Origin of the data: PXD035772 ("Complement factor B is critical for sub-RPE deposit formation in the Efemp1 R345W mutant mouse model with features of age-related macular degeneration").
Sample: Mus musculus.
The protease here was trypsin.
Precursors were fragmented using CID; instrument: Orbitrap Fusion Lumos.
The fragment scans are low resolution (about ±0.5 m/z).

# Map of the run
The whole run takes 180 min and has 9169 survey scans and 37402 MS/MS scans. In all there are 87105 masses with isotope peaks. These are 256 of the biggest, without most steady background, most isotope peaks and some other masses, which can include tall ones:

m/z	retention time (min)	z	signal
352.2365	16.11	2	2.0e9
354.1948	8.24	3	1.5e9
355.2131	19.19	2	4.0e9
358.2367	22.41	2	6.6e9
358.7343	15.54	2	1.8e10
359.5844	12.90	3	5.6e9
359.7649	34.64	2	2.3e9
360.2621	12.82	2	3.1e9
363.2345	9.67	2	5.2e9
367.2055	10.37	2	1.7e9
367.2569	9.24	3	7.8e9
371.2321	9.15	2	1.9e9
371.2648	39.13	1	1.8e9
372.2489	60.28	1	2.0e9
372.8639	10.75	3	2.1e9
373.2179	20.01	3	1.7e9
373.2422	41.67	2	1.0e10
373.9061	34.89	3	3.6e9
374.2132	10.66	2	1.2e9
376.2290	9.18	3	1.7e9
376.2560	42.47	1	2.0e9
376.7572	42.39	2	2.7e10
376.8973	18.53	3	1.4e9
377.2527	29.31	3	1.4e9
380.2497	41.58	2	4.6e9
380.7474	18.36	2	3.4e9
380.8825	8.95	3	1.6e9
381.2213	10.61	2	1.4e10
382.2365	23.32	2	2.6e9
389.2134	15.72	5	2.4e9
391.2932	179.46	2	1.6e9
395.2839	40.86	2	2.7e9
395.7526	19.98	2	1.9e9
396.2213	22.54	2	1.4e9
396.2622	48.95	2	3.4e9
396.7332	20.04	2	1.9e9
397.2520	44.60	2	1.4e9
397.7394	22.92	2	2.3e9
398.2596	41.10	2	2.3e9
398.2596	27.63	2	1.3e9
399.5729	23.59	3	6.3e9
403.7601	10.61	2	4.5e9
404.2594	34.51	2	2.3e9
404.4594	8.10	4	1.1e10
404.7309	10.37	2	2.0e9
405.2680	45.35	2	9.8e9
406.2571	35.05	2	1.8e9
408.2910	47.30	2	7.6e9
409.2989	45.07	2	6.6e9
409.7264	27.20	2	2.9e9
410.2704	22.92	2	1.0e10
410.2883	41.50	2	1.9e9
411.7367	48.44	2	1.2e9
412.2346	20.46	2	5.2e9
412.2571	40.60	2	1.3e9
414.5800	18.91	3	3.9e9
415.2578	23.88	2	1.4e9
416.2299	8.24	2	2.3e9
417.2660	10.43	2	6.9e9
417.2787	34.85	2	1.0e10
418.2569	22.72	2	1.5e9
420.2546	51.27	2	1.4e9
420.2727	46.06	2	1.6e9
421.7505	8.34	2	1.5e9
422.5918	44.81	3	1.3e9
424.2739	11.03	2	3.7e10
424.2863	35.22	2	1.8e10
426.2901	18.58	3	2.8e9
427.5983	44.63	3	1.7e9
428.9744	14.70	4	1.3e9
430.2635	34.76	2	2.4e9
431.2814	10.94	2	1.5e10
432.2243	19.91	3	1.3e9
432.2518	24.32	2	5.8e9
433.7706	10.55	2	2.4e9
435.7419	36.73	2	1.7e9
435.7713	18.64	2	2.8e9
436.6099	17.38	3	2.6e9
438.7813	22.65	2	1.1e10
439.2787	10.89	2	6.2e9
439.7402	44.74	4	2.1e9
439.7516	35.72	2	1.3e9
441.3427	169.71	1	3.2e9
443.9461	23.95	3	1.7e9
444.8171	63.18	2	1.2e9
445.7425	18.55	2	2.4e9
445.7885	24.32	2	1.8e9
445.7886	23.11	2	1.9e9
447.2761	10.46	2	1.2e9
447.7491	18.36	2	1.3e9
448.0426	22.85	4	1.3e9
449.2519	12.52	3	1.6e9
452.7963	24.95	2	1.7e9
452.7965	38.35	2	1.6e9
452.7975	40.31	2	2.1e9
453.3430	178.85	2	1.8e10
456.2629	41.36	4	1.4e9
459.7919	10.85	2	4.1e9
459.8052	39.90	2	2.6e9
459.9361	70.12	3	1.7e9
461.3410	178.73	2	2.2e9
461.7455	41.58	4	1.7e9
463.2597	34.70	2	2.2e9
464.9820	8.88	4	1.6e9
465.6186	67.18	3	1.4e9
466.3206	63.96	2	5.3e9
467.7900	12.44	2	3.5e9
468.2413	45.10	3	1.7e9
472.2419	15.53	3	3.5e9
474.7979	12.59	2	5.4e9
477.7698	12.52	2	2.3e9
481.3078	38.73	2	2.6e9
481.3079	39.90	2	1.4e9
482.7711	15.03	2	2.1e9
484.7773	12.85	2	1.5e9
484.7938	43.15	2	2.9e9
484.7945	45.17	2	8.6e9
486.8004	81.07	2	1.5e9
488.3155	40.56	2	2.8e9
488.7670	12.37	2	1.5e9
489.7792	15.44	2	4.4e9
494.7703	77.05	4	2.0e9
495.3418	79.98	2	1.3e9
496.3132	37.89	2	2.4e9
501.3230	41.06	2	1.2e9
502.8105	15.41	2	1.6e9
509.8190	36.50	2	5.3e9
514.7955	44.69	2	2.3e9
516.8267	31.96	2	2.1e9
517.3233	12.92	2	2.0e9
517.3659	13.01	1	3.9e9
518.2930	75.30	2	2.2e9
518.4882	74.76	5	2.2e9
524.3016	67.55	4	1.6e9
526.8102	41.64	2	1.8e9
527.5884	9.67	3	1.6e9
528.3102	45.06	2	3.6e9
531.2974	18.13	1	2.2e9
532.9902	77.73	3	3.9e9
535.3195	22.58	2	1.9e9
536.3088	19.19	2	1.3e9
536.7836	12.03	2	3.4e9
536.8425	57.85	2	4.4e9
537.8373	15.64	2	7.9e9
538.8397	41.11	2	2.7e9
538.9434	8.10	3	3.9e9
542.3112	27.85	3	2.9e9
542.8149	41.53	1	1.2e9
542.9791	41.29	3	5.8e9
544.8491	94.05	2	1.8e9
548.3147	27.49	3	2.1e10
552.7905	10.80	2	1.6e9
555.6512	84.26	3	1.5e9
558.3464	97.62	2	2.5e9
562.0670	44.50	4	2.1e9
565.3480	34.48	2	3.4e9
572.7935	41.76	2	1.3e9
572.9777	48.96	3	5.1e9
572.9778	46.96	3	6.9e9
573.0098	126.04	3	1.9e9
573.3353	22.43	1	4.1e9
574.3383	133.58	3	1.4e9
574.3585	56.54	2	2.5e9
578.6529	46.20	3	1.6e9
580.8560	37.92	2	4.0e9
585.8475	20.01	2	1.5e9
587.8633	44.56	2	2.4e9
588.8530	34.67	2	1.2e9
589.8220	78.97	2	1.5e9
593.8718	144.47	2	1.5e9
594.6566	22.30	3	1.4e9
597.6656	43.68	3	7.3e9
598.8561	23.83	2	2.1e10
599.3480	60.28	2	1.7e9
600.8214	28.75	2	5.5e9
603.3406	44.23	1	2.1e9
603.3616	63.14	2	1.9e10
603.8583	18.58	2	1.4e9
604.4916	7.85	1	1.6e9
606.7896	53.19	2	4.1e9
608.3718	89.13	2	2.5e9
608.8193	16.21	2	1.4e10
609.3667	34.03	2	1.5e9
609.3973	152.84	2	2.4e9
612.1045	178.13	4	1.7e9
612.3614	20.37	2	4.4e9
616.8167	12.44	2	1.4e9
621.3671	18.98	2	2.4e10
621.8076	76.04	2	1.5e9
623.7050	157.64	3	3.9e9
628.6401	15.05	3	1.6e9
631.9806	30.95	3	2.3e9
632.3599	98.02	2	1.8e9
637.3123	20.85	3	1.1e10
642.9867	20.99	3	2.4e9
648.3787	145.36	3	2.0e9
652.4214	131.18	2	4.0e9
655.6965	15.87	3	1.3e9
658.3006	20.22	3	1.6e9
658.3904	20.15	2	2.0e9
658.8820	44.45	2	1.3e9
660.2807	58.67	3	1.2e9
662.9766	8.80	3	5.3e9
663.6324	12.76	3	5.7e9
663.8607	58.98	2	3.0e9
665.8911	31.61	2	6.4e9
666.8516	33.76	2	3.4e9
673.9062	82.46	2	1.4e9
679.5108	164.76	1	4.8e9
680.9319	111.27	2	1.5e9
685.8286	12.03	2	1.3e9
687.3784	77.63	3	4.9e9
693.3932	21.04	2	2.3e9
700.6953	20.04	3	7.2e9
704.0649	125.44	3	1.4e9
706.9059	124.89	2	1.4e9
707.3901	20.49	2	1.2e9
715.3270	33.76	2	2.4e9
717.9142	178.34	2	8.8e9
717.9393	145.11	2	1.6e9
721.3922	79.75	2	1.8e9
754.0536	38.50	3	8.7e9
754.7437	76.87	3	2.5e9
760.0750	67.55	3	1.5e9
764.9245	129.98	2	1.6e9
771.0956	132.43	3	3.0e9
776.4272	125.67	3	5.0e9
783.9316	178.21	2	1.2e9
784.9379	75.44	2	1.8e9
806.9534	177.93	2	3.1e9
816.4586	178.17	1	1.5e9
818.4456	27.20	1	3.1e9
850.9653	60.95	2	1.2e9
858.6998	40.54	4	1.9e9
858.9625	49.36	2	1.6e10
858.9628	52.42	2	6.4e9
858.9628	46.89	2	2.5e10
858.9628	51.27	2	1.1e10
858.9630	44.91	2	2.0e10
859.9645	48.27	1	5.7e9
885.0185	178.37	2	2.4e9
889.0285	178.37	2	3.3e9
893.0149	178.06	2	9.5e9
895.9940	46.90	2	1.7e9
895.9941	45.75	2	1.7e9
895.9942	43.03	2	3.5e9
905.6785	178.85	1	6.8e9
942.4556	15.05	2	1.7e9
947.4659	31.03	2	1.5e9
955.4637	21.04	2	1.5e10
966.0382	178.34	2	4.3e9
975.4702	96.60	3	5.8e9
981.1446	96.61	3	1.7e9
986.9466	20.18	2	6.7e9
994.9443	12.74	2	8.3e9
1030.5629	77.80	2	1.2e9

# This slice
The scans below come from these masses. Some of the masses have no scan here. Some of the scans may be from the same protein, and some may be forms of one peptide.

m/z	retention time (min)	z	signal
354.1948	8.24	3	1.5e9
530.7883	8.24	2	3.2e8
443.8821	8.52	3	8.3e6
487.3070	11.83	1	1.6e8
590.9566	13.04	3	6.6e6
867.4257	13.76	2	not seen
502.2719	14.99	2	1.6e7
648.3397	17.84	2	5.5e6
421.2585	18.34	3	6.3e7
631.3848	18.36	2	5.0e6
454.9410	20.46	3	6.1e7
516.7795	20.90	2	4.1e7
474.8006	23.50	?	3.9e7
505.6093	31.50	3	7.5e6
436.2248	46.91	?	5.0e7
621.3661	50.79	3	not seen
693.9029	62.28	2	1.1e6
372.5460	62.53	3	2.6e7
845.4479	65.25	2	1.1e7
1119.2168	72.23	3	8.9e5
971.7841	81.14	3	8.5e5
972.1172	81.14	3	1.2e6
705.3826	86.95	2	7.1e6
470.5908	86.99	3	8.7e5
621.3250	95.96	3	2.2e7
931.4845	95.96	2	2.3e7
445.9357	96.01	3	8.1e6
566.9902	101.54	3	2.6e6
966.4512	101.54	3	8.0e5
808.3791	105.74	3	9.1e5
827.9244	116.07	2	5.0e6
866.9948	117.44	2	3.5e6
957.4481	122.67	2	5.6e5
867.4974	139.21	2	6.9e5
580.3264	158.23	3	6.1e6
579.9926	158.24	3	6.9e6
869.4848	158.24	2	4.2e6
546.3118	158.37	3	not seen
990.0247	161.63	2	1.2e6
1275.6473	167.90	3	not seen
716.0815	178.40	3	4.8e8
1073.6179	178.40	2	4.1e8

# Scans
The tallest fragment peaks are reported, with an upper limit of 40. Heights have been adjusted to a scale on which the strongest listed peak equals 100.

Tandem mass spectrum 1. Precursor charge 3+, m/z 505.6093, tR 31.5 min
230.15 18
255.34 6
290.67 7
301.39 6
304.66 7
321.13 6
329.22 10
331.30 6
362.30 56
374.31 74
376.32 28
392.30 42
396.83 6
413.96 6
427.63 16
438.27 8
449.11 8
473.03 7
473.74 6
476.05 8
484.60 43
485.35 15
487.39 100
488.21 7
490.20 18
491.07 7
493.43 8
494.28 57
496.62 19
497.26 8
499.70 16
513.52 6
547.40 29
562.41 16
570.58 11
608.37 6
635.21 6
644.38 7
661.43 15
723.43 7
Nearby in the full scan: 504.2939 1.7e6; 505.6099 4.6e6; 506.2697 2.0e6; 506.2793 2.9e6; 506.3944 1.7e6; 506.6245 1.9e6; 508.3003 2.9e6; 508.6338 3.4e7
Putative peptide: [TMT6plex]-AHAVDMNGNK[TMT6plex] (prob. 99%)
Interpreted peaks: 362.30: b_5^2 | 484.60: b_7^2 | 547.40: y_3 | 376.32: y_1 | 499.70: p-18^3 | 427.63: b_6^2 | 661.43: y_4 | 570.58: b_9^2 | 438.27: b_2 | 644.38: y_4-17 | 723.43: b_5 | 608.37: b_4 | 396.83: y_5^2 | 255.34: b_3^2 | 331.30: y_4^2 | 513.52: b_8^2

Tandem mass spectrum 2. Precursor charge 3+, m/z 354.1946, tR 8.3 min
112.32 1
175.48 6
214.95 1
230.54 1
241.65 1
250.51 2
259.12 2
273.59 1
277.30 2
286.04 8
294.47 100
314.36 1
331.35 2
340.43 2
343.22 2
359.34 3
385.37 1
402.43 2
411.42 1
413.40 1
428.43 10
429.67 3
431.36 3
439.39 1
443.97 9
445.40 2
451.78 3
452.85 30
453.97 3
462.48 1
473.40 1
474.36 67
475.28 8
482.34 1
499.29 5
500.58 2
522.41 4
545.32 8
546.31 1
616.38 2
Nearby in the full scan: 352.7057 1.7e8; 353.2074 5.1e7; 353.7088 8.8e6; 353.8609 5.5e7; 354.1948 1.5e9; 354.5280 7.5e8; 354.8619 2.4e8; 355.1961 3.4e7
Putative peptide: [TMT6plex]-EDAANRR (prob. 99%)
Interpreted peaks: 294.47: y_5^2 | 474.36: b_2 | 428.43: y_3-17 | 443.97: b_6^2 | 475.28: b_2+i | 545.32: b_3 | 499.29: y_4-17 | 359.34: b_1 | 546.31: b_3+i

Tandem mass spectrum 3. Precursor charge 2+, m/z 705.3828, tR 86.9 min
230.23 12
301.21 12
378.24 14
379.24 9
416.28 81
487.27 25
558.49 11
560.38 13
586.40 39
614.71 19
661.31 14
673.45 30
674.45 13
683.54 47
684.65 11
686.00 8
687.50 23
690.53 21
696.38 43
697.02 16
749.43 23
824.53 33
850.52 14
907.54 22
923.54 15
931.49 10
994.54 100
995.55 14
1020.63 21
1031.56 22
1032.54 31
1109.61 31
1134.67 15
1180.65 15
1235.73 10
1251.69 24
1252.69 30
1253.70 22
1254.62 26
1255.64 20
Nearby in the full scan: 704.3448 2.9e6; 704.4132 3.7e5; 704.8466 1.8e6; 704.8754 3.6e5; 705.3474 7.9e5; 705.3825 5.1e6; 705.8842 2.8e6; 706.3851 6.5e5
Putative peptide: [TMT6plex]-ADAVYTGLNTR (prob. 99%)
Interpreted peaks: 994.54: y_9 | 416.28: b_2 | 696.38: p-18^2 | 586.40: b_4 | 824.53: y_7 | 1109.61: y_10 | 487.27: b_3 | 749.43: b_5 | 907.54: b_7 | 1020.63: b_8 | 923.54: y_8 | 1134.67: b_9 | 995.55: y_9+i | 850.52: b_6 | 661.31: y_6 | 560.38: y_5 | 301.21: b_1 | 1235.73: b_10

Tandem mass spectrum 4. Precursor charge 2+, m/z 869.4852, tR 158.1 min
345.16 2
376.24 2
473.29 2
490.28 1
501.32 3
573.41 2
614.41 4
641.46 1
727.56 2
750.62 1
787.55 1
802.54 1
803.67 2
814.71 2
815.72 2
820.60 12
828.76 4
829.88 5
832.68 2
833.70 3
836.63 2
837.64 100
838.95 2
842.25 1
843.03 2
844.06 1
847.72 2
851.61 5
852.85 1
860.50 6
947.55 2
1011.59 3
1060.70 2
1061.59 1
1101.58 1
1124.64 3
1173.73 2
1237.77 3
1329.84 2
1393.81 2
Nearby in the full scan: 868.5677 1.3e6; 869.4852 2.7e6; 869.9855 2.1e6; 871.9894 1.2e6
Putative peptide: [TMT6plex]-DGVILC[Carbamidomethyl]TLM[Oxidation]NK[TMT6plex] (prob. 99%)
Interpreted peaks: 860.50: p-18^2 | 851.61: y_5 | 614.41: b_4 | 1124.64: y_7 | 501.32: b_3 | 1237.77: y_8 | 1011.59: y_6 | 727.56: b_5 | 1393.81: y_10

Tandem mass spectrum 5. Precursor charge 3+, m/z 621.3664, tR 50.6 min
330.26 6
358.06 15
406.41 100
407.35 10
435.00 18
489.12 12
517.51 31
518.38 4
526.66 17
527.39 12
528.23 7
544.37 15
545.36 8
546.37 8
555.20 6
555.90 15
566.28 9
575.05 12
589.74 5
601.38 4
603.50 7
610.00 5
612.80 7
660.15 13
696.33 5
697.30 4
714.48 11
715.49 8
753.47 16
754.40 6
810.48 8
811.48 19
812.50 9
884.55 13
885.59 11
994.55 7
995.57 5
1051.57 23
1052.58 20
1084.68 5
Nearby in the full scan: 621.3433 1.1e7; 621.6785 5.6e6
Putative peptide: [TMT6plex]-GALIGVAGSTYVNRVR (prob. 45%); else something unlisted (prob. 55%)
Interpreted peaks: 406.41: b_7^2 | 517.51: y_9-18^2 | 1051.57: y_9 | 811.48: b_7 | 435.00: b_8^2 | 526.66: y_9^2 | 358.06: b_2 | 544.37: y_4 | 660.15: b_12^2 | 527.39: y_4-17 | 812.50: b_7+i | 566.28: b_4-18 | 994.55: y_8 | 330.26: a_2 | 995.57: y_8+i | 696.33: y_13^2 | 601.38: b_11-18^2

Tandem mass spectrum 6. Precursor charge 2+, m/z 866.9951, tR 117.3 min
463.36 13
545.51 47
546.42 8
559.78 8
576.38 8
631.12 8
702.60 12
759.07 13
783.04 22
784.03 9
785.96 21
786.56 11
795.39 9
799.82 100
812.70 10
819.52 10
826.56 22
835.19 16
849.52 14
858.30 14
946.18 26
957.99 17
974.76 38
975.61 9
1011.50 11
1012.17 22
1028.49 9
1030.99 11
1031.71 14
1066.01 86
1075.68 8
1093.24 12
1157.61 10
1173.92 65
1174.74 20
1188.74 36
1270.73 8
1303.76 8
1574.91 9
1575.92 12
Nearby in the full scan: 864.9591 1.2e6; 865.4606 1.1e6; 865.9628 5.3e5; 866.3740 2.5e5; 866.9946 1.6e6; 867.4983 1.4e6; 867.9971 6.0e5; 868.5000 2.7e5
Putative peptide: [TMT6plex]-SLDLQQNEISK[TMT6plex] (prob. 99%)
Interpreted peaks: 545.51: b_3 | 1188.74: y_8 | 858.30: p-18^2 | 463.36: y_2 | 786.56: b_5 | 1011.50: b_7-17 | 1157.61: b_8 | 819.52: y_5 | 1028.49: b_7 | 1303.76: y_9 | 546.42: b_3+i | 1075.68: y_7 | 1270.73: b_9 | 576.38: y_3

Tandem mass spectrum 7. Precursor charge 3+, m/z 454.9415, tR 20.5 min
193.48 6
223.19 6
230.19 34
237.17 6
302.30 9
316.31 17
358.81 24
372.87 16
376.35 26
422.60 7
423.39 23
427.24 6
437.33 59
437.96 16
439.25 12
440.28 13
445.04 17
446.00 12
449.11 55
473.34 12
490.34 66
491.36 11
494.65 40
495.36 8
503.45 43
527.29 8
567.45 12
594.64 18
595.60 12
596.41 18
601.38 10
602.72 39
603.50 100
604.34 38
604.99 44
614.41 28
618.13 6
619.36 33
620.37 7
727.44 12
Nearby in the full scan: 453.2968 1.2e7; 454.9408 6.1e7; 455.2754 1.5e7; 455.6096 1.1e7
Putative peptide: [TMT6plex]-RSASLENK[TMT6plex] (prob. 99%)
Interpreted peaks: 490.34: y_2 | 437.33: b_6^2 | 449.11: p-18^3 | 494.65: b_7^2 | 619.36: y_3 | 376.35: y_1 | 316.31: b_4^2 | 372.87: b_5^2 | 473.34: b_2 | 491.36: y_2+i | 601.38: y_3-18 | 527.29: b_3-17 | 620.37: y_3+i | 237.17: b_2^2

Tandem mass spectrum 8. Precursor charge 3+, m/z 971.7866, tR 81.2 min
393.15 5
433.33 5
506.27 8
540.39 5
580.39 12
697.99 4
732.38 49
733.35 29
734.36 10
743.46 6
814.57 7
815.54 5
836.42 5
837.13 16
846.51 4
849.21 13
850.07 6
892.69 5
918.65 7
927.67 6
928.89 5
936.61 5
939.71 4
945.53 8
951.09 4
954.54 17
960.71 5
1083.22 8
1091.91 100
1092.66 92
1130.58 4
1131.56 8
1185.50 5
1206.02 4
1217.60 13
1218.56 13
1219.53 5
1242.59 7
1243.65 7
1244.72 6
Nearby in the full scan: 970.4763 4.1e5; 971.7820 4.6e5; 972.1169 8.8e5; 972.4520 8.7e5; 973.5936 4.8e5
Putative peptide: [TMT6plex]-DGEQSPSEASPSAQAGPENIPEPM[Oxidation]SR (prob. 90%)
Interpreted peaks: 1091.91: b_20^2 | 732.38: y_6 | 733.35: y_6+i | 1217.60: b_10 | 849.21: y_16^2 | 506.27: y_4 | 1242.59: y_11 | 1243.65: y_11+i | 836.42: b_15^2 | 892.69: y_17^2 | 1185.50: y_10 | 1130.58: b_9

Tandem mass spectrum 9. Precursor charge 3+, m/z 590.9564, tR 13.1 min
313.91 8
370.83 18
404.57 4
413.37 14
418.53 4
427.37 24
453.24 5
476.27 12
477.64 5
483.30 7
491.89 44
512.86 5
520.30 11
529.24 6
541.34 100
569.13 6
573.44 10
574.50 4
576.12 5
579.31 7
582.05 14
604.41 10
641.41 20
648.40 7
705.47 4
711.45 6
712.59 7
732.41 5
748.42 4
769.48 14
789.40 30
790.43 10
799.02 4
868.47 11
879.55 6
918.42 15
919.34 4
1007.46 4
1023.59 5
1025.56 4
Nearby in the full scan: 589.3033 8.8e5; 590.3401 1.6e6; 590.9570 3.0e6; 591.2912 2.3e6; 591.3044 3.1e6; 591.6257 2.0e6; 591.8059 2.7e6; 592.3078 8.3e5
Putative peptide: [TMT6plex]-SHGDNLEGQQEATR (prob. 99%)
Interpreted peaks: 491.89: b_7^2 | 789.40: y_7 | 427.37: b_6^2 | 370.83: b_5^2 | 918.42: y_8 | 476.27: y_4 | 520.30: b_8^2 | 604.41: y_5 | 573.44: y_10^2 | 790.43: y_7+i | 313.91: b_4^2 | 648.40: b_10^2 | 732.41: y_6 | 748.42: b_12^2 | 919.34: y_8+i | 799.02: b_13^2

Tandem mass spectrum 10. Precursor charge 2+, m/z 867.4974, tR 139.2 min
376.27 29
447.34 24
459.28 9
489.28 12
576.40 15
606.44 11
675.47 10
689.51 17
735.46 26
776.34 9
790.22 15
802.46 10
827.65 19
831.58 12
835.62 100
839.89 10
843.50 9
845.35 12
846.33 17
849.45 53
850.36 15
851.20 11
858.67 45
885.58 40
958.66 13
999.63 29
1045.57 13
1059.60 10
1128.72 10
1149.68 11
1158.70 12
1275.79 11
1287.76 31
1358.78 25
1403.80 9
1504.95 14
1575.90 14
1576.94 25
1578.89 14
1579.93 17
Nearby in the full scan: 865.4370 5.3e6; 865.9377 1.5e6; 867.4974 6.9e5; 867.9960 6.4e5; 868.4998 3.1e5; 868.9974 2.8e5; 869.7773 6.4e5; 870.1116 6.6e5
Putative peptide: [TMT6plex]-TQFENPVLEAK[TMT6plex] (prob. 99%)
Interpreted peaks: 849.45: b_5 | 858.67: p-18^2 | 885.58: y_6 | 1287.76: b_9 | 376.27: y_1 | 999.63: y_7 | 735.46: b_4 | 1358.78: b_10 | 447.34: y_2 | 689.51: y_4 | 576.40: y_3 | 850.36: b_5+i | 1045.57: b_7 | 1158.70: b_8 | 606.44: b_3 | 1275.79: y_9 | 1128.72: y_8 | 1403.80: y_10 | 459.28: b_2

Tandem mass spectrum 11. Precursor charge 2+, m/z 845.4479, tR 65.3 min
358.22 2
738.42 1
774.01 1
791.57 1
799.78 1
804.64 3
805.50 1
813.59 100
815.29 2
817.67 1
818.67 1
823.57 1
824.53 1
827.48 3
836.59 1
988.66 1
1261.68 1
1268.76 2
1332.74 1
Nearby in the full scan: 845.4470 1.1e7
Putative peptide: [TMT6plex]-QAGGGGTGGAQLM[Oxidation]ALR (prob. 90%)
Interpreted peaks: 358.22: b_1

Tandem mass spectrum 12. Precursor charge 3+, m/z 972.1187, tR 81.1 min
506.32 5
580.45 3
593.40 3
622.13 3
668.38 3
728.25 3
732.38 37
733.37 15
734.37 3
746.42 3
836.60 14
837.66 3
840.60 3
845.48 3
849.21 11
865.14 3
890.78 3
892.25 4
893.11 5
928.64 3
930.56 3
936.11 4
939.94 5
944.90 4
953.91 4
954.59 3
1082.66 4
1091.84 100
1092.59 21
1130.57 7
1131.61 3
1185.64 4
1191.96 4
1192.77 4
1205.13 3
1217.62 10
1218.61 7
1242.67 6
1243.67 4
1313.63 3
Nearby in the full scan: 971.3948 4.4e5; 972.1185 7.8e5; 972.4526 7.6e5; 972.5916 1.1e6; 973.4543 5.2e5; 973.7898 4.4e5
Putative peptide: [TMT6plex]-DGEQSPSEASPSAQAGPENIPEPM[Oxidation]SR with an M+1 precursor (prob. 60%); else [TMT6plex]-DGEQSPSEASPSAQAGPENIPEP[Oxidation]MSR with an M+1 precursor (prob. 25%); else something unlisted (prob. 15%)
Interpreted peaks, assuming the first: 1091.84: b_20^2 | 732.38: y_6 | 733.37: y_6+i | 836.60: b_15^2 | 849.21: y_16^2 | 1217.62: b_10 | 1218.61: b_10+i | 1130.57: b_9 | 1242.67: y_11 | 506.32: y_4 | 1243.67: y_11+i | 1185.64: y_10 | 1082.66: b_20-18^2 | 1313.63: y_12 | 746.42: b_5 | 593.40: y_10^2 | 865.14: b_16^2 | 845.48: y_7 | 1131.61: b_9+i | 930.56: b_7

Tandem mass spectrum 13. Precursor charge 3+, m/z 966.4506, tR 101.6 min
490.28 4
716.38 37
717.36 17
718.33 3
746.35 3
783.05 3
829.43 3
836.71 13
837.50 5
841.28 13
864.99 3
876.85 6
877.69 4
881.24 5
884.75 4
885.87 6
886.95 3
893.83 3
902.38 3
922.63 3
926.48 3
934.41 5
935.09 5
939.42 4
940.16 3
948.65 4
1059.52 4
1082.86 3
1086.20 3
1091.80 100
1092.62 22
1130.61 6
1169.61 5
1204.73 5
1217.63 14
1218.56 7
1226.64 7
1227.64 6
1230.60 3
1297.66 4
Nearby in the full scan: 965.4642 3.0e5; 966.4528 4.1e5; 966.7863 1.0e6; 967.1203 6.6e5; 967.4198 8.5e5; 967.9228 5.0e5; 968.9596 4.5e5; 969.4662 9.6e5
Compared with scan 8, this peptide measures about 16.01 Da lighter. Shared peaks include scan 8's b_9, b_10, b_15^2 and b_20^2. Moved by the same mass, divided by the ion's charge: that scan's y_4 to 490.28, y_6 to 716.38, y_10 to 1169.61, y_11 to 1226.64, y_16^2 to 841.28.
Putative peptide: [TMT6plex]-DGEQSPSEASPSAQAGPENIPEPMSR (prob. 90%)
Interpreted peaks: 1091.80: b_20^2 | 716.38: y_6 | 717.36: y_6+i | 1217.63: b_10 | 836.71: b_15^2 | 841.28: y_16^2 | 1218.56: b_10+i | 1226.64: y_11 | 1130.61: b_9 | 1227.64: y_11+i | 1204.73: b_22^2 | 1169.61: y_10 | 490.28: y_4 | 1059.52: b_8 | 829.43: y_7 | 864.99: b_16^2 | 926.48: y_8-17 | 746.35: b_5

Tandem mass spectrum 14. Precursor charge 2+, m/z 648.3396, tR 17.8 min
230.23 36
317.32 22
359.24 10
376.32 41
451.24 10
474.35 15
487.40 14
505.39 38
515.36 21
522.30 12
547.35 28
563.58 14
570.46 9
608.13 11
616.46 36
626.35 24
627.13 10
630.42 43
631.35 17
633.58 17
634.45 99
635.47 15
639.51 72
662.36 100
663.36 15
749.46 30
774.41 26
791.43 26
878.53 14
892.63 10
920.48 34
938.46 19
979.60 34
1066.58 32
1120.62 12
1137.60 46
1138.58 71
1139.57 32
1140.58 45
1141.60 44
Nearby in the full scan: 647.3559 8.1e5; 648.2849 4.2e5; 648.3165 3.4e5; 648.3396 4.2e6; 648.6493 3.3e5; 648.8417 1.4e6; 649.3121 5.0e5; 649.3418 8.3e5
Putative peptide: [TMT6plex]-STEDEEK[TMT6plex] (prob. 99%)
Interpreted peaks: 662.36: b_4 | 634.45: y_3 | 639.51: p-18^2 | 376.32: y_1 | 505.39: y_2 | 616.46: y_3-18 | 920.48: b_6 | 979.60: y_6 | 749.46: y_4 | 547.35: b_3 | 791.43: b_5 | 317.32: b_1 | 635.47: y_3+i | 663.36: b_4+i | 878.53: y_5 | 487.40: y_2-18 | 359.24: y_1-17

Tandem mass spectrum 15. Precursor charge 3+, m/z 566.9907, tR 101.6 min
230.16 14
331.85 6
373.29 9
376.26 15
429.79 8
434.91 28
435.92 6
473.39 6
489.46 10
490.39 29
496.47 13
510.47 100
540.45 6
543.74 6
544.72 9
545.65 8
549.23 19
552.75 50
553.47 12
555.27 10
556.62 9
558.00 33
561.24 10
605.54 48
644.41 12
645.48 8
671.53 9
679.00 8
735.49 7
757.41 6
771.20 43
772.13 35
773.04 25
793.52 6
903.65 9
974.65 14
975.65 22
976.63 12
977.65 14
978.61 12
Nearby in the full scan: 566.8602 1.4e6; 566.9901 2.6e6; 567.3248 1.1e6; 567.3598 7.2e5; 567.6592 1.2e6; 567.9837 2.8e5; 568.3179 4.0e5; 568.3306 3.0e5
Putative peptide: [TMT6plex]-LYRFPTSDNK[TMT6plex] (prob. 99%)
Interpreted peaks: 510.47: y_7-18^2 | 605.54: y_3 or b_8^2 | 490.39: y_2 | 376.26: y_1 | 644.41: b_3-18 | 561.24: p-18^3 | 679.00: y_9^2 | 331.85: b_3^2 | 793.52: y_5 | 473.39: y_2-17

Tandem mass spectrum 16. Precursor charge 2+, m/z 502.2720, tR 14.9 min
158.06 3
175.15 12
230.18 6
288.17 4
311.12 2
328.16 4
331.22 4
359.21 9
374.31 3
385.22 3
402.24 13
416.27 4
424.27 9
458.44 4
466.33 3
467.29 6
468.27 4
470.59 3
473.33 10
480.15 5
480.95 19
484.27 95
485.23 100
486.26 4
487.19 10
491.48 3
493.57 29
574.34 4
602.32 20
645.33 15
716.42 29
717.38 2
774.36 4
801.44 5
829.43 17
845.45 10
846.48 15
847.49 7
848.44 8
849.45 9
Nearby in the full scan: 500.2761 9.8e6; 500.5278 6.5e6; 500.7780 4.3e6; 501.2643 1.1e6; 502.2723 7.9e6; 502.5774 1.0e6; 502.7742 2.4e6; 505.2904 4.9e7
Putative peptide: [TMT6plex]-EGGENIR (prob. 99%)
Interpreted peaks: 716.42: b_5 | 493.57: p-18^2 | 602.32: b_4 | 829.43: b_6 | 645.33: y_6 | 402.24: y_3 | 175.15: y_1 | 473.33: b_3 | 359.21: b_1 | 801.44: a_6 | 574.34: a_4 | 416.27: b_2 | 331.22: a_1 | 288.17: y_2 | 158.06: y_1-17 | 385.22: y_3-17 | 717.38: b_5+i

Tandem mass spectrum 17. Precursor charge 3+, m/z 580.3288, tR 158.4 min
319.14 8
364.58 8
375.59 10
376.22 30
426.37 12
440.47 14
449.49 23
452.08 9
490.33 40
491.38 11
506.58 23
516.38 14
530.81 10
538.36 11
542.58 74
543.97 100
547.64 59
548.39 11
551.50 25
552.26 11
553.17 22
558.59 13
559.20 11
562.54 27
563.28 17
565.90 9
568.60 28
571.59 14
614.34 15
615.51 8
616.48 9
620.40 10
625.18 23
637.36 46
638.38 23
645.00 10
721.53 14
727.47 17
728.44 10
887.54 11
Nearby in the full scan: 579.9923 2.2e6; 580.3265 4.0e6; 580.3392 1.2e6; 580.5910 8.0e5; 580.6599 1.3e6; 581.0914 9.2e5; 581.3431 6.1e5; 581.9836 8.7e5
Putative peptide: [TMT6plex]-DGVILC[Carbamidomethyl]TLM[Oxidation]NK[TMT6plex] with an M+1 precursor (prob. 99%)
Interpreted peaks: 542.58: b_8-18^2 | 637.36: y_3 | 490.33: y_2 | 376.22: y_1 | 551.50: b_8^2 | 638.38: y_3+i | 506.58: y_6^2 | 563.28: y_7^2 | 727.47: b_5 | 614.34: b_4 | 426.37: y_5^2 | 887.54: b_6 | 491.38: y_2+i | 728.44: b_5+i | 319.14: y_3^2

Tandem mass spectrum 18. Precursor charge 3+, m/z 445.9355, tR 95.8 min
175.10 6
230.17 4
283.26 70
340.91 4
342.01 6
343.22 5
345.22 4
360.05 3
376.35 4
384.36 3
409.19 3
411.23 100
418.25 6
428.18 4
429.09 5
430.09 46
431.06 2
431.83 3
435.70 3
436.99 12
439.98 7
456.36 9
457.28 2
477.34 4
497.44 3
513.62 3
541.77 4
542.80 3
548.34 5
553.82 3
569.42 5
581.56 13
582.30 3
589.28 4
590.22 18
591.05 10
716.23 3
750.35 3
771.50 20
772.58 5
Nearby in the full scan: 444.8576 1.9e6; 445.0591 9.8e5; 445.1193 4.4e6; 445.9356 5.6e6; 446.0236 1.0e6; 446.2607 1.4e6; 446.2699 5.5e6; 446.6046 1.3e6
Putative peptide: [TMT6plex]-ILISDAYRR (prob. 99%)
Interpreted peaks: 283.26: y_4^2 | 771.50: b_5 | 581.56: b_8^2 | 456.36: b_2 | 175.10: y_1 | 569.42: b_3 | 772.58: b_5+i | 340.91: y_5^2 | 497.44: y_8^2 | 750.35: y_6-17 | 384.36: y_6^2 | 457.28: b_2+i

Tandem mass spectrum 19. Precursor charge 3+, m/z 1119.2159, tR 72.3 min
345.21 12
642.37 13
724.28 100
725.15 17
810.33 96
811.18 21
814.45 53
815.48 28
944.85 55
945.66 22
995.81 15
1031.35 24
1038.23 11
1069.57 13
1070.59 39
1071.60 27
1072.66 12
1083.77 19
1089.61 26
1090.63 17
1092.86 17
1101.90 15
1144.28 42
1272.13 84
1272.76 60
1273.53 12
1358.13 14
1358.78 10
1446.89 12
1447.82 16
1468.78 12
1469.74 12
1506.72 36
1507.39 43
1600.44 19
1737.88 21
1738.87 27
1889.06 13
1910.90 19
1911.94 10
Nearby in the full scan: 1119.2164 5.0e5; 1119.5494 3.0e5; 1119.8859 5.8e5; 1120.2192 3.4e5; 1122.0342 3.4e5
Putative peptide: unknown

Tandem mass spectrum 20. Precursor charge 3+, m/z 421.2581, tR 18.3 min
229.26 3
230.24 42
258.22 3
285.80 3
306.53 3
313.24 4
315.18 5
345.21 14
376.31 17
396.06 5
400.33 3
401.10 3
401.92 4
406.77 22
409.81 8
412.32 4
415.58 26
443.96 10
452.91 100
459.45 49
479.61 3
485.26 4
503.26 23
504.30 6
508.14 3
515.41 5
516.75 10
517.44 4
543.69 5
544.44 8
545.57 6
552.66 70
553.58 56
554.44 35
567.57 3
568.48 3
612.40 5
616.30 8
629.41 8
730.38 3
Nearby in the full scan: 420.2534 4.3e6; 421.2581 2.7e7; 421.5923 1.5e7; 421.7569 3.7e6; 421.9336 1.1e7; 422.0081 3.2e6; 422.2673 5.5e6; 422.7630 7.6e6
Putative peptide: [TMT6plex]-DGTINRK[TMT6plex] (prob. 99%)
Interpreted peaks: 459.45: y_6^2 | 415.58: p-18^3 | 503.26: b_3 | 376.31: y_1 | 345.21: b_1 | 443.96: b_6^2 | 629.41: y_3-17 | 616.30: b_4 | 504.30: b_3+i | 485.26: b_3-18 | 730.38: b_5

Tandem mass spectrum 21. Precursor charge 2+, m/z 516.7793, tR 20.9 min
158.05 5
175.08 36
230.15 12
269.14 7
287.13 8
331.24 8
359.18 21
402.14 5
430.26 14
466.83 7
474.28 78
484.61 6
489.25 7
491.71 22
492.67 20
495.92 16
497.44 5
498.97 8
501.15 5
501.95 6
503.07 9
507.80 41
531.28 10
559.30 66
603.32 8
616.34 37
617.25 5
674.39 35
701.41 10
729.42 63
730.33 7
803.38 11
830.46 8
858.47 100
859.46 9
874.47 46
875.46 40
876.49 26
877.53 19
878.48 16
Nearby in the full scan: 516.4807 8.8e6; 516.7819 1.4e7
Putative peptide: [TMT6plex]-EAEGLER (prob. 99%)
Interpreted peaks: 858.47: b_6 | 474.28: y_4 | 559.30: b_3 | 729.42: b_5 | 507.80: p-18^2 | 616.34: b_4 | 175.08: y_1 | 674.39: y_6 | 359.18: b_1 | 430.26: b_2 | 531.28: a_3 | 701.41: a_5 | 859.46: b_6+i | 331.24: a_1 | 287.13: y_2-17 | 603.32: y_5 | 830.46: a_6 | 730.33: b_5+i | 158.05: y_1-17 | 402.14: a_2 | 617.25: b_4+i

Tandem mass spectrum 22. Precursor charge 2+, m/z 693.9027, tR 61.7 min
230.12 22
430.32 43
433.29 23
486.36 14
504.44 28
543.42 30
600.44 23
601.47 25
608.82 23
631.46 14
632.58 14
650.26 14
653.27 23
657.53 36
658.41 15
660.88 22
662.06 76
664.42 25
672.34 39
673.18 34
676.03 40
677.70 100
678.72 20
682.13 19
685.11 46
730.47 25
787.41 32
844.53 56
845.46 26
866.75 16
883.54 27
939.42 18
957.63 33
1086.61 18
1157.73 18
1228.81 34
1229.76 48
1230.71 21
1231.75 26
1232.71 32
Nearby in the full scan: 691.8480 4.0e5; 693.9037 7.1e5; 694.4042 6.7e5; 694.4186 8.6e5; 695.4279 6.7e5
Putative peptide: [TMT6plex]-AQ[Deamidated]IGGPEAGK[TMT6plex] (prob. 99%)
Interpreted peaks: 844.53: y_7 | 685.11: p-18^2 | 430.32: b_2 | 657.53: b_5 | 957.63: y_8 | 787.41: y_6 | 543.42: b_3 | 504.44: y_3 | 883.54: b_7 | 845.46: y_7+i | 730.47: y_5 | 600.44: b_4 | 433.29: y_2 | 1086.61: y_9 | 658.41: b_5+i | 486.36: y_3-18

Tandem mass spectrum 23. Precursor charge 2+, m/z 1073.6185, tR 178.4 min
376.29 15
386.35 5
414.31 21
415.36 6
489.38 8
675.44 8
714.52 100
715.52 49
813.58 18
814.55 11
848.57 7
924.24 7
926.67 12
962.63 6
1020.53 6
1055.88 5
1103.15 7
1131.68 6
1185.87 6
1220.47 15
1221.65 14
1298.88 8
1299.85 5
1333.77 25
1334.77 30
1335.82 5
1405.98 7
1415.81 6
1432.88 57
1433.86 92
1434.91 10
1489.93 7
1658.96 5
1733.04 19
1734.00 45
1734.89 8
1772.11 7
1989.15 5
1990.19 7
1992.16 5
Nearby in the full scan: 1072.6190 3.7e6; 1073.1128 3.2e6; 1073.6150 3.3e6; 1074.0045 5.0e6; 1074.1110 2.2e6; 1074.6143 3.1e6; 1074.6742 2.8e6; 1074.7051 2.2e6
Putative peptide: [TMT6plex]-ALPFW[Trp->Kynurenin]NEEIVPQIK[TMT6plex] (prob. 85%); else something unlisted (prob. 15%)
Interpreted peaks: 714.52: y_4 | 1432.88: b_10 | 715.52: y_4+i | 1333.77: b_9 | 414.31: b_2 | 1733.04: y_12 | 813.58: y_5 | 376.29: y_1 | 1220.47: b_8 | 1221.65: b_8+i | 926.67: y_6 | 814.55: y_5+i | 489.38: y_2 | 1298.88: y_9 | 848.57: b_5 | 1415.81: b_10-17 | 962.63: b_6 | 415.36: b_2+i | 386.35: a_2 | 1055.88: y_7 | 1299.85: y_9+i

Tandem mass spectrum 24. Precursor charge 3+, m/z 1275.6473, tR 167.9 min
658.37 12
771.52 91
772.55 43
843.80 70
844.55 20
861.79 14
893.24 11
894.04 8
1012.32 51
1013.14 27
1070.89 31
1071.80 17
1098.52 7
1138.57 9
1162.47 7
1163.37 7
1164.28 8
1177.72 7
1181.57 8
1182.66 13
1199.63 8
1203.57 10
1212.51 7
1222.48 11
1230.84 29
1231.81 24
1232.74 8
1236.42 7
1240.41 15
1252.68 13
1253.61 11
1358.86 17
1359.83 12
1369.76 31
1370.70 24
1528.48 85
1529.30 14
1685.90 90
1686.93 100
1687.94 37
Putative peptide: [TMT6plex]-EEAVIPPATDTGETVETAVPTEGAPVEEAEAEK[TMT6plex] (prob. 90%)
Interpreted peaks: 1686.93: y_14+i | 771.52: b_5 | 1685.90: y_14 | 843.80: y_14^2 | 1012.32: b_18-18^2 | 772.55: b_5+i | 1070.89: b_19^2 | 1230.84: y_9 | 1231.81: y_9+i | 1358.86: y_11 | 1252.68: b_10 | 1359.83: y_11+i | 658.37: b_4 | 893.24: y_15^2 | 1253.61: b_10+i

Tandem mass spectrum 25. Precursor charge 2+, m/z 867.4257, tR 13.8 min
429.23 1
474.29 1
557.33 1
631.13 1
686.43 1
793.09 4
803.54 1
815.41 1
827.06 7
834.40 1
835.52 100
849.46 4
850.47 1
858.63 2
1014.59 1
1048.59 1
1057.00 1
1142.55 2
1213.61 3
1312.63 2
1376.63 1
Putative peptide: [TMT6plex]-QAQEEQAQAM[Oxidation]QAR (prob. 90%)
Interpreted peaks: 1213.61: b_9 | 1142.55: b_8 | 557.33: b_3 | 815.41: b_5 | 429.23: b_2 | 1014.59: b_7

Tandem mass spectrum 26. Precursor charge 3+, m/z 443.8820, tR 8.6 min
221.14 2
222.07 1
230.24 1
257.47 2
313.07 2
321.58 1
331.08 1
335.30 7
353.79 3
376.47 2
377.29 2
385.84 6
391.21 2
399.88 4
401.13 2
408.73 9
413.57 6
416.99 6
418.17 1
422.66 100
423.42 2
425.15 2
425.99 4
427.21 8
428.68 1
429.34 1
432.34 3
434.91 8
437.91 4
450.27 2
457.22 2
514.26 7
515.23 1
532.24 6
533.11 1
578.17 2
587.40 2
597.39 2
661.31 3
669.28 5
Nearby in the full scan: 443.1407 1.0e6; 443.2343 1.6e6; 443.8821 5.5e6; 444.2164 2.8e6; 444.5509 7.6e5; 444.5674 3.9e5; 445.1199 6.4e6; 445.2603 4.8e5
Putative peptide: [TMT6plex]-M[Oxidation]HFHDNQR (prob. 99%)
Interpreted peaks: 408.73: y_6^2 | 335.30: y_5^2 | 532.24: y_4 | 669.28: y_5 | 661.31: b_3 | 457.22: b_5^2 | 533.11: y_4+i

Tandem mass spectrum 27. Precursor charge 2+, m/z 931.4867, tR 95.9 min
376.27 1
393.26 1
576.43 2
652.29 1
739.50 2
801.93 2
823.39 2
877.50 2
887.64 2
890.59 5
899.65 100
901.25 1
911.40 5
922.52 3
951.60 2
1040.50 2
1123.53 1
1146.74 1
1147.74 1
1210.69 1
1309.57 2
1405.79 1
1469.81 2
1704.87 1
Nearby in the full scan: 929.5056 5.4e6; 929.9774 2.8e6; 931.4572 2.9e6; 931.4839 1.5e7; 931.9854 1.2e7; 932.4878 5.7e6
Putative peptide: [TMT6plex]-YTSASGDEM[Oxidation]VSLK[TMT6plex] (prob. 90%)
Interpreted peaks: 911.40: b_7 | 922.52: p-18^2 | 951.60: y_6 | 576.43: y_3 | 1040.50: b_8 | 376.27: y_1 | 393.26: b_1

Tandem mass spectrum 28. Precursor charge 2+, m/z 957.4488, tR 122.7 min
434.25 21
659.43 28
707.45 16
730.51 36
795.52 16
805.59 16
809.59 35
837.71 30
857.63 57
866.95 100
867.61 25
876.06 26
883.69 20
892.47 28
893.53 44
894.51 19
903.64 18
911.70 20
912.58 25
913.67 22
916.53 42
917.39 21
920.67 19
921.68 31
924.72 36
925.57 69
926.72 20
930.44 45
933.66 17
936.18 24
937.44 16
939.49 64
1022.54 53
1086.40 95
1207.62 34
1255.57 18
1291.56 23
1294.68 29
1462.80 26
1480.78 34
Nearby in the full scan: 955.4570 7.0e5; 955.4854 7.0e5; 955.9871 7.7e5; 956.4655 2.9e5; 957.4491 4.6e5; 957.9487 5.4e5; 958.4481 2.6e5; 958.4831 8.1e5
Putative peptide: [TMT6plex]-GSSVVAYEGQSWHDY (prob. 99%)
Interpreted peaks: 866.95: b_14^2 | 1022.54: b_8 | 893.53: b_7 | 730.51: b_6 | 809.59: b_13^2 | 1207.62: b_10 | 1480.78: b_12 | 1294.68: b_11 | 892.47: y_7 | 659.43: b_5 | 1462.80: b_12-18 | 434.25: y_3 | 894.51: b_7+i | 1255.57: y_10 | 805.59: y_14-18^2 | 707.45: y_5

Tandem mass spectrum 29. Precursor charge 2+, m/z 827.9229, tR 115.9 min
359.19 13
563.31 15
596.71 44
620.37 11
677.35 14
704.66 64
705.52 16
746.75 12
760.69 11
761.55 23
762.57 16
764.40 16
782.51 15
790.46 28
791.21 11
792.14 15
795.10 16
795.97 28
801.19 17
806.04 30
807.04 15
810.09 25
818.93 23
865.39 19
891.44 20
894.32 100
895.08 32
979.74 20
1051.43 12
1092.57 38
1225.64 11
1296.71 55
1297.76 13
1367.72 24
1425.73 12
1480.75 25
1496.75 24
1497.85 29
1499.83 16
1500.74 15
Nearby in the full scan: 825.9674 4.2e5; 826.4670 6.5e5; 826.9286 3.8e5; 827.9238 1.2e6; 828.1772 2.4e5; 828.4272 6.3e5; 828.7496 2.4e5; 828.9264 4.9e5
Putative peptide: [TMT6plex]-EGFGGLTC[Carbamidomethyl]SSAAIR (prob. 99%)
Interpreted peaks: 1296.71: y_13 | 1092.57: y_11 | 790.46: b_6 | 1480.75: b_13 | 1367.72: b_12 | 818.93: p-18^2 | 891.44: b_7 | 865.39: y_8 | 764.40: y_7 | 563.31: b_3 | 677.35: b_5 | 1297.76: y_13+i | 359.19: b_1 or y_3 | 1051.43: b_8 | 620.37: b_4 | 1225.64: b_10

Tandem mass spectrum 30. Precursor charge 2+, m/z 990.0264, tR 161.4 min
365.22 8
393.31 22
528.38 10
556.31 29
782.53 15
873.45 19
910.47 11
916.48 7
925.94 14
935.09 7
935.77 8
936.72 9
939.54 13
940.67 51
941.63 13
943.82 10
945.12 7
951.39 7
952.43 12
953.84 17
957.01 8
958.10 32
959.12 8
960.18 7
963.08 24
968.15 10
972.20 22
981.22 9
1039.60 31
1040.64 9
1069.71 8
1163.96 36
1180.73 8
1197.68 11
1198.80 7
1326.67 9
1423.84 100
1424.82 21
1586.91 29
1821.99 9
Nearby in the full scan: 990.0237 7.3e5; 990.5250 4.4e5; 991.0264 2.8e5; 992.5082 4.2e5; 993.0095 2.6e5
Putative peptide: [TMT6plex]-YYPEQEPQLLSGIGR (prob. 90%)
Interpreted peaks: 1423.84: y_13 | 940.67: y_9 | 1039.60: b_6 | 556.31: b_2 | 1586.91: y_14 | 393.31: b_1 | 1424.82: y_13+i | 782.53: b_4 | 941.63: y_9+i | 1197.68: y_11 | 910.47: b_5 | 528.38: a_2 | 1326.67: y_12 | 981.22: p-18^2 | 1040.64: b_6+i | 1180.73: y_11-17 | 1069.71: y_10 | 365.22: a_1 | 1198.80: y_11+i

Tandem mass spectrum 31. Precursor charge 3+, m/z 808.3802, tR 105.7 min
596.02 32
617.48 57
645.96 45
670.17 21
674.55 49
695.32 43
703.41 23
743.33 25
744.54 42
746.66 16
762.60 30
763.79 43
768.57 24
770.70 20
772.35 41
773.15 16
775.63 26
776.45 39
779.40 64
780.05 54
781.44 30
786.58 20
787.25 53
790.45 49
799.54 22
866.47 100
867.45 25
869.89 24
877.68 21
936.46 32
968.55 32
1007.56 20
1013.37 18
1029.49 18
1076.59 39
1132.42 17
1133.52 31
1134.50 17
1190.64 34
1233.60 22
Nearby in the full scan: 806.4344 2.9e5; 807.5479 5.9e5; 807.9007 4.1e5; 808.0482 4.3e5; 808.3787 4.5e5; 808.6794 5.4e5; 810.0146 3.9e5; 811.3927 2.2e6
Putative peptide: [TMT6plex]-EESQYPLGGPEAEDQM[Oxidation]LER (prob. 90%)
Interpreted peaks: 866.47: b_5 or b_14^2 | 779.40: y_14^2 | 617.48: y_10^2 | 674.55: y_12^2 | 645.96: y_11^2 | 744.54: b_12^2 | 1076.59: b_7 | 1190.64: b_9 | 596.02: b_9^2 | 936.46: y_7 | 968.55: y_17^2 | 1133.52: b_8 | 703.41: b_4 | 1233.60: y_10 | 1007.56: y_8 | 1134.50: b_8+i

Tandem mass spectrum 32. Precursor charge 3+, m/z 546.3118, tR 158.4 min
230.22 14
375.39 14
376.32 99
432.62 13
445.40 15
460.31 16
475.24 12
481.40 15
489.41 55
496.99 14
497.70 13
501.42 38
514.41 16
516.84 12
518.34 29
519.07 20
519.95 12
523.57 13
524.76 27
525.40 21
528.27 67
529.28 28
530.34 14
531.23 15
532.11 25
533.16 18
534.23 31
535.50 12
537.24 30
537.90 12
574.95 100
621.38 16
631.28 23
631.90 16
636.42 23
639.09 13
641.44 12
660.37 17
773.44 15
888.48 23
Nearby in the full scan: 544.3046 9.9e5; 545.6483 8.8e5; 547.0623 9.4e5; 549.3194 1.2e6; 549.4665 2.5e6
Putative peptide: [TMT6plex]-SDEVIDLM[Oxidation]IK[TMT6plex] (prob. 99%)
Interpreted peaks: 574.95: b_8^2 | 376.32: y_1 | 489.41: y_2 | 501.42: b_7^2 | 888.48: b_6 | 636.42: y_3 | 631.28: b_9^2 | 660.37: b_4 | 773.44: b_5 | 375.39: y_4^2

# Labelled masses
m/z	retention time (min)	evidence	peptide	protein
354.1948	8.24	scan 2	[TMT6plex]-EDAANRR	Gsn
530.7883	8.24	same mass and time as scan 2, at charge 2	[TMT6plex]-EDAANRR	Gsn
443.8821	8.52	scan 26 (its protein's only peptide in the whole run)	[TMT6plex]-M[Oxidation]HFHDNQR	Ano2 (rests on one peptide)
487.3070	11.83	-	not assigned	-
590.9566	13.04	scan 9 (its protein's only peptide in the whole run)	[TMT6plex]-SHGDNLEGQQEATR	Tacc2 (rests on one peptide)
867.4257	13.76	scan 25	[TMT6plex]-QAQEEQAQAM[Oxidation]QAR	Lamb3
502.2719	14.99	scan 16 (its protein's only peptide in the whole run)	[TMT6plex]-EGGENIR	Wwp2 (rests on one peptide)
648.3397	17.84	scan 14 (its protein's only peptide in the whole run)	[TMT6plex]-STEDEEK[TMT6plex]	Fhod3 (rests on one peptide)
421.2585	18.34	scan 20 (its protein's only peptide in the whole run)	[TMT6plex]-DGTINRK[TMT6plex]	Coasy (rests on one peptide)
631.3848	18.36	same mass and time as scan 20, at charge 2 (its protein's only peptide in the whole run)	[TMT6plex]-DGTINRK[TMT6plex]	Coasy (rests on one peptide)
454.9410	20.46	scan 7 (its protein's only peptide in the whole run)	[TMT6plex]-RSASLENK[TMT6plex]	Tjp1 (rests on one peptide)
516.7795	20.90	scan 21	[TMT6plex]-EAEGLER	Lamb3
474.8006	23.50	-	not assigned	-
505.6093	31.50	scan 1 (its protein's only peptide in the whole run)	[TMT6plex]-AHAVDMNGNK[TMT6plex]	Cdh4 (rests on one peptide)
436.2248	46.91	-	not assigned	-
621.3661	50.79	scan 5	[TMT6plex]-GALIGVAGSTYVNRVR (only a guess)	Ccdc51, if the peptide is right
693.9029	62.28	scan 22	[TMT6plex]-AQ[Deamidated]IGGPEAGK[TMT6plex]	Hspb1
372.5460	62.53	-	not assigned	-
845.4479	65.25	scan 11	[TMT6plex]-QAGGGGTGGAQLM[Oxidation]ALR	Lamb3
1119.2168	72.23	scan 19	not assigned	-
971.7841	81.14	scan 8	[TMT6plex]-DGEQSPSEASPSAQAGPENIPEPM[Oxidation]SR	Trappc12
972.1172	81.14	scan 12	[TMT6plex]-DGEQSPSEASPSAQAGPENIPEPM[Oxidation]SR with an M+1 precursor (site uncertain)	Trappc12
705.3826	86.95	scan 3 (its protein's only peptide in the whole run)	[TMT6plex]-ADAVYTGLNTR	Fcer1g (rests on one peptide)
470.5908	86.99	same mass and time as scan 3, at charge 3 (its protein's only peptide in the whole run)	[TMT6plex]-ADAVYTGLNTR	Fcer1g (rests on one peptide)
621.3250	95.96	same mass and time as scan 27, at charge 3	[TMT6plex]-YTSASGDEM[Oxidation]VSLK[TMT6plex]	Hsp90aa1
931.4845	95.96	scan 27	[TMT6plex]-YTSASGDEM[Oxidation]VSLK[TMT6plex]	Hsp90aa1
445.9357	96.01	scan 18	[TMT6plex]-ILISDAYRR	Afg3l2
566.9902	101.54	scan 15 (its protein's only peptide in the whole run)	[TMT6plex]-LYRFPTSDNK[TMT6plex]	Inpp4b (rests on one peptide)
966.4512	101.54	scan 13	[TMT6plex]-DGEQSPSEASPSAQAGPENIPEPMSR	Trappc12
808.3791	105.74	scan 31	[TMT6plex]-EESQYPLGGPEAEDQM[Oxidation]LER	Nes
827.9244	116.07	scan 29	[TMT6plex]-EGFGGLTC[Carbamidomethyl]SSAAIR	Lamb3
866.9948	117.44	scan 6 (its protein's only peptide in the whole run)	[TMT6plex]-SLDLQQNEISK[TMT6plex]	Lrrc17 (rests on one peptide)
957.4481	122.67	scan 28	[TMT6plex]-GSSVVAYEGQSWHDY	Fhl1
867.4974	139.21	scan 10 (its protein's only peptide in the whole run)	[TMT6plex]-TQFENPVLEAK[TMT6plex]	Magi2 (rests on one peptide)
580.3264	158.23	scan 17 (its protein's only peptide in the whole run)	[TMT6plex]-DGVILC[Carbamidomethyl]TLM[Oxidation]NK[TMT6plex] with an M+1 precursor	Cnn2 (rests on one peptide)
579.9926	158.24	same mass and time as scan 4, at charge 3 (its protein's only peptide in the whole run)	[TMT6plex]-DGVILC[Carbamidomethyl]TLM[Oxidation]NK[TMT6plex]	Cnn2 (rests on one peptide)
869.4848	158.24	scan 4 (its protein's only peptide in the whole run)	[TMT6plex]-DGVILC[Carbamidomethyl]TLM[Oxidation]NK[TMT6plex]	Cnn2 (rests on one peptide)
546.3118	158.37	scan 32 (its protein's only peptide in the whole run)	[TMT6plex]-SDEVIDLM[Oxidation]IK[TMT6plex]	Phf10 (rests on one peptide)
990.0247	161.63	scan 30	[TMT6plex]-YYPEQEPQLLSGIGR	Trappc12
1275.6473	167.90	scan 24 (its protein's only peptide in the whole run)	[TMT6plex]-EEAVIPPATDTGETVETAVPTEGAPVEEAEAEK[TMT6plex]	Amph (rests on one peptide)
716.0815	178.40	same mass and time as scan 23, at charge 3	[TMT6plex]-ALPFW[Trp->Kynurenin]NEEIVPQIK[TMT6plex]	Pgam1
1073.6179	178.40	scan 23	[TMT6plex]-ALPFW[Trp->Kynurenin]NEEIVPQIK[TMT6plex]	Pgam1

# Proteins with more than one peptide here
- Scans 8, 12, 13 and 30: 2 peptides of Trafficking protein particle complex subunit 12 (Trappc12, Q8K2L8). These scans cover residues 6-31 and 636-650 of its 797 residues.
- Scans 11, 21, 25 and 29: 4 peptides of Laminin subunit beta-3 (Lamb3, Q61087). These scans cover residues 501-514, 745-767 and 1045-1057 of its 1168 residues.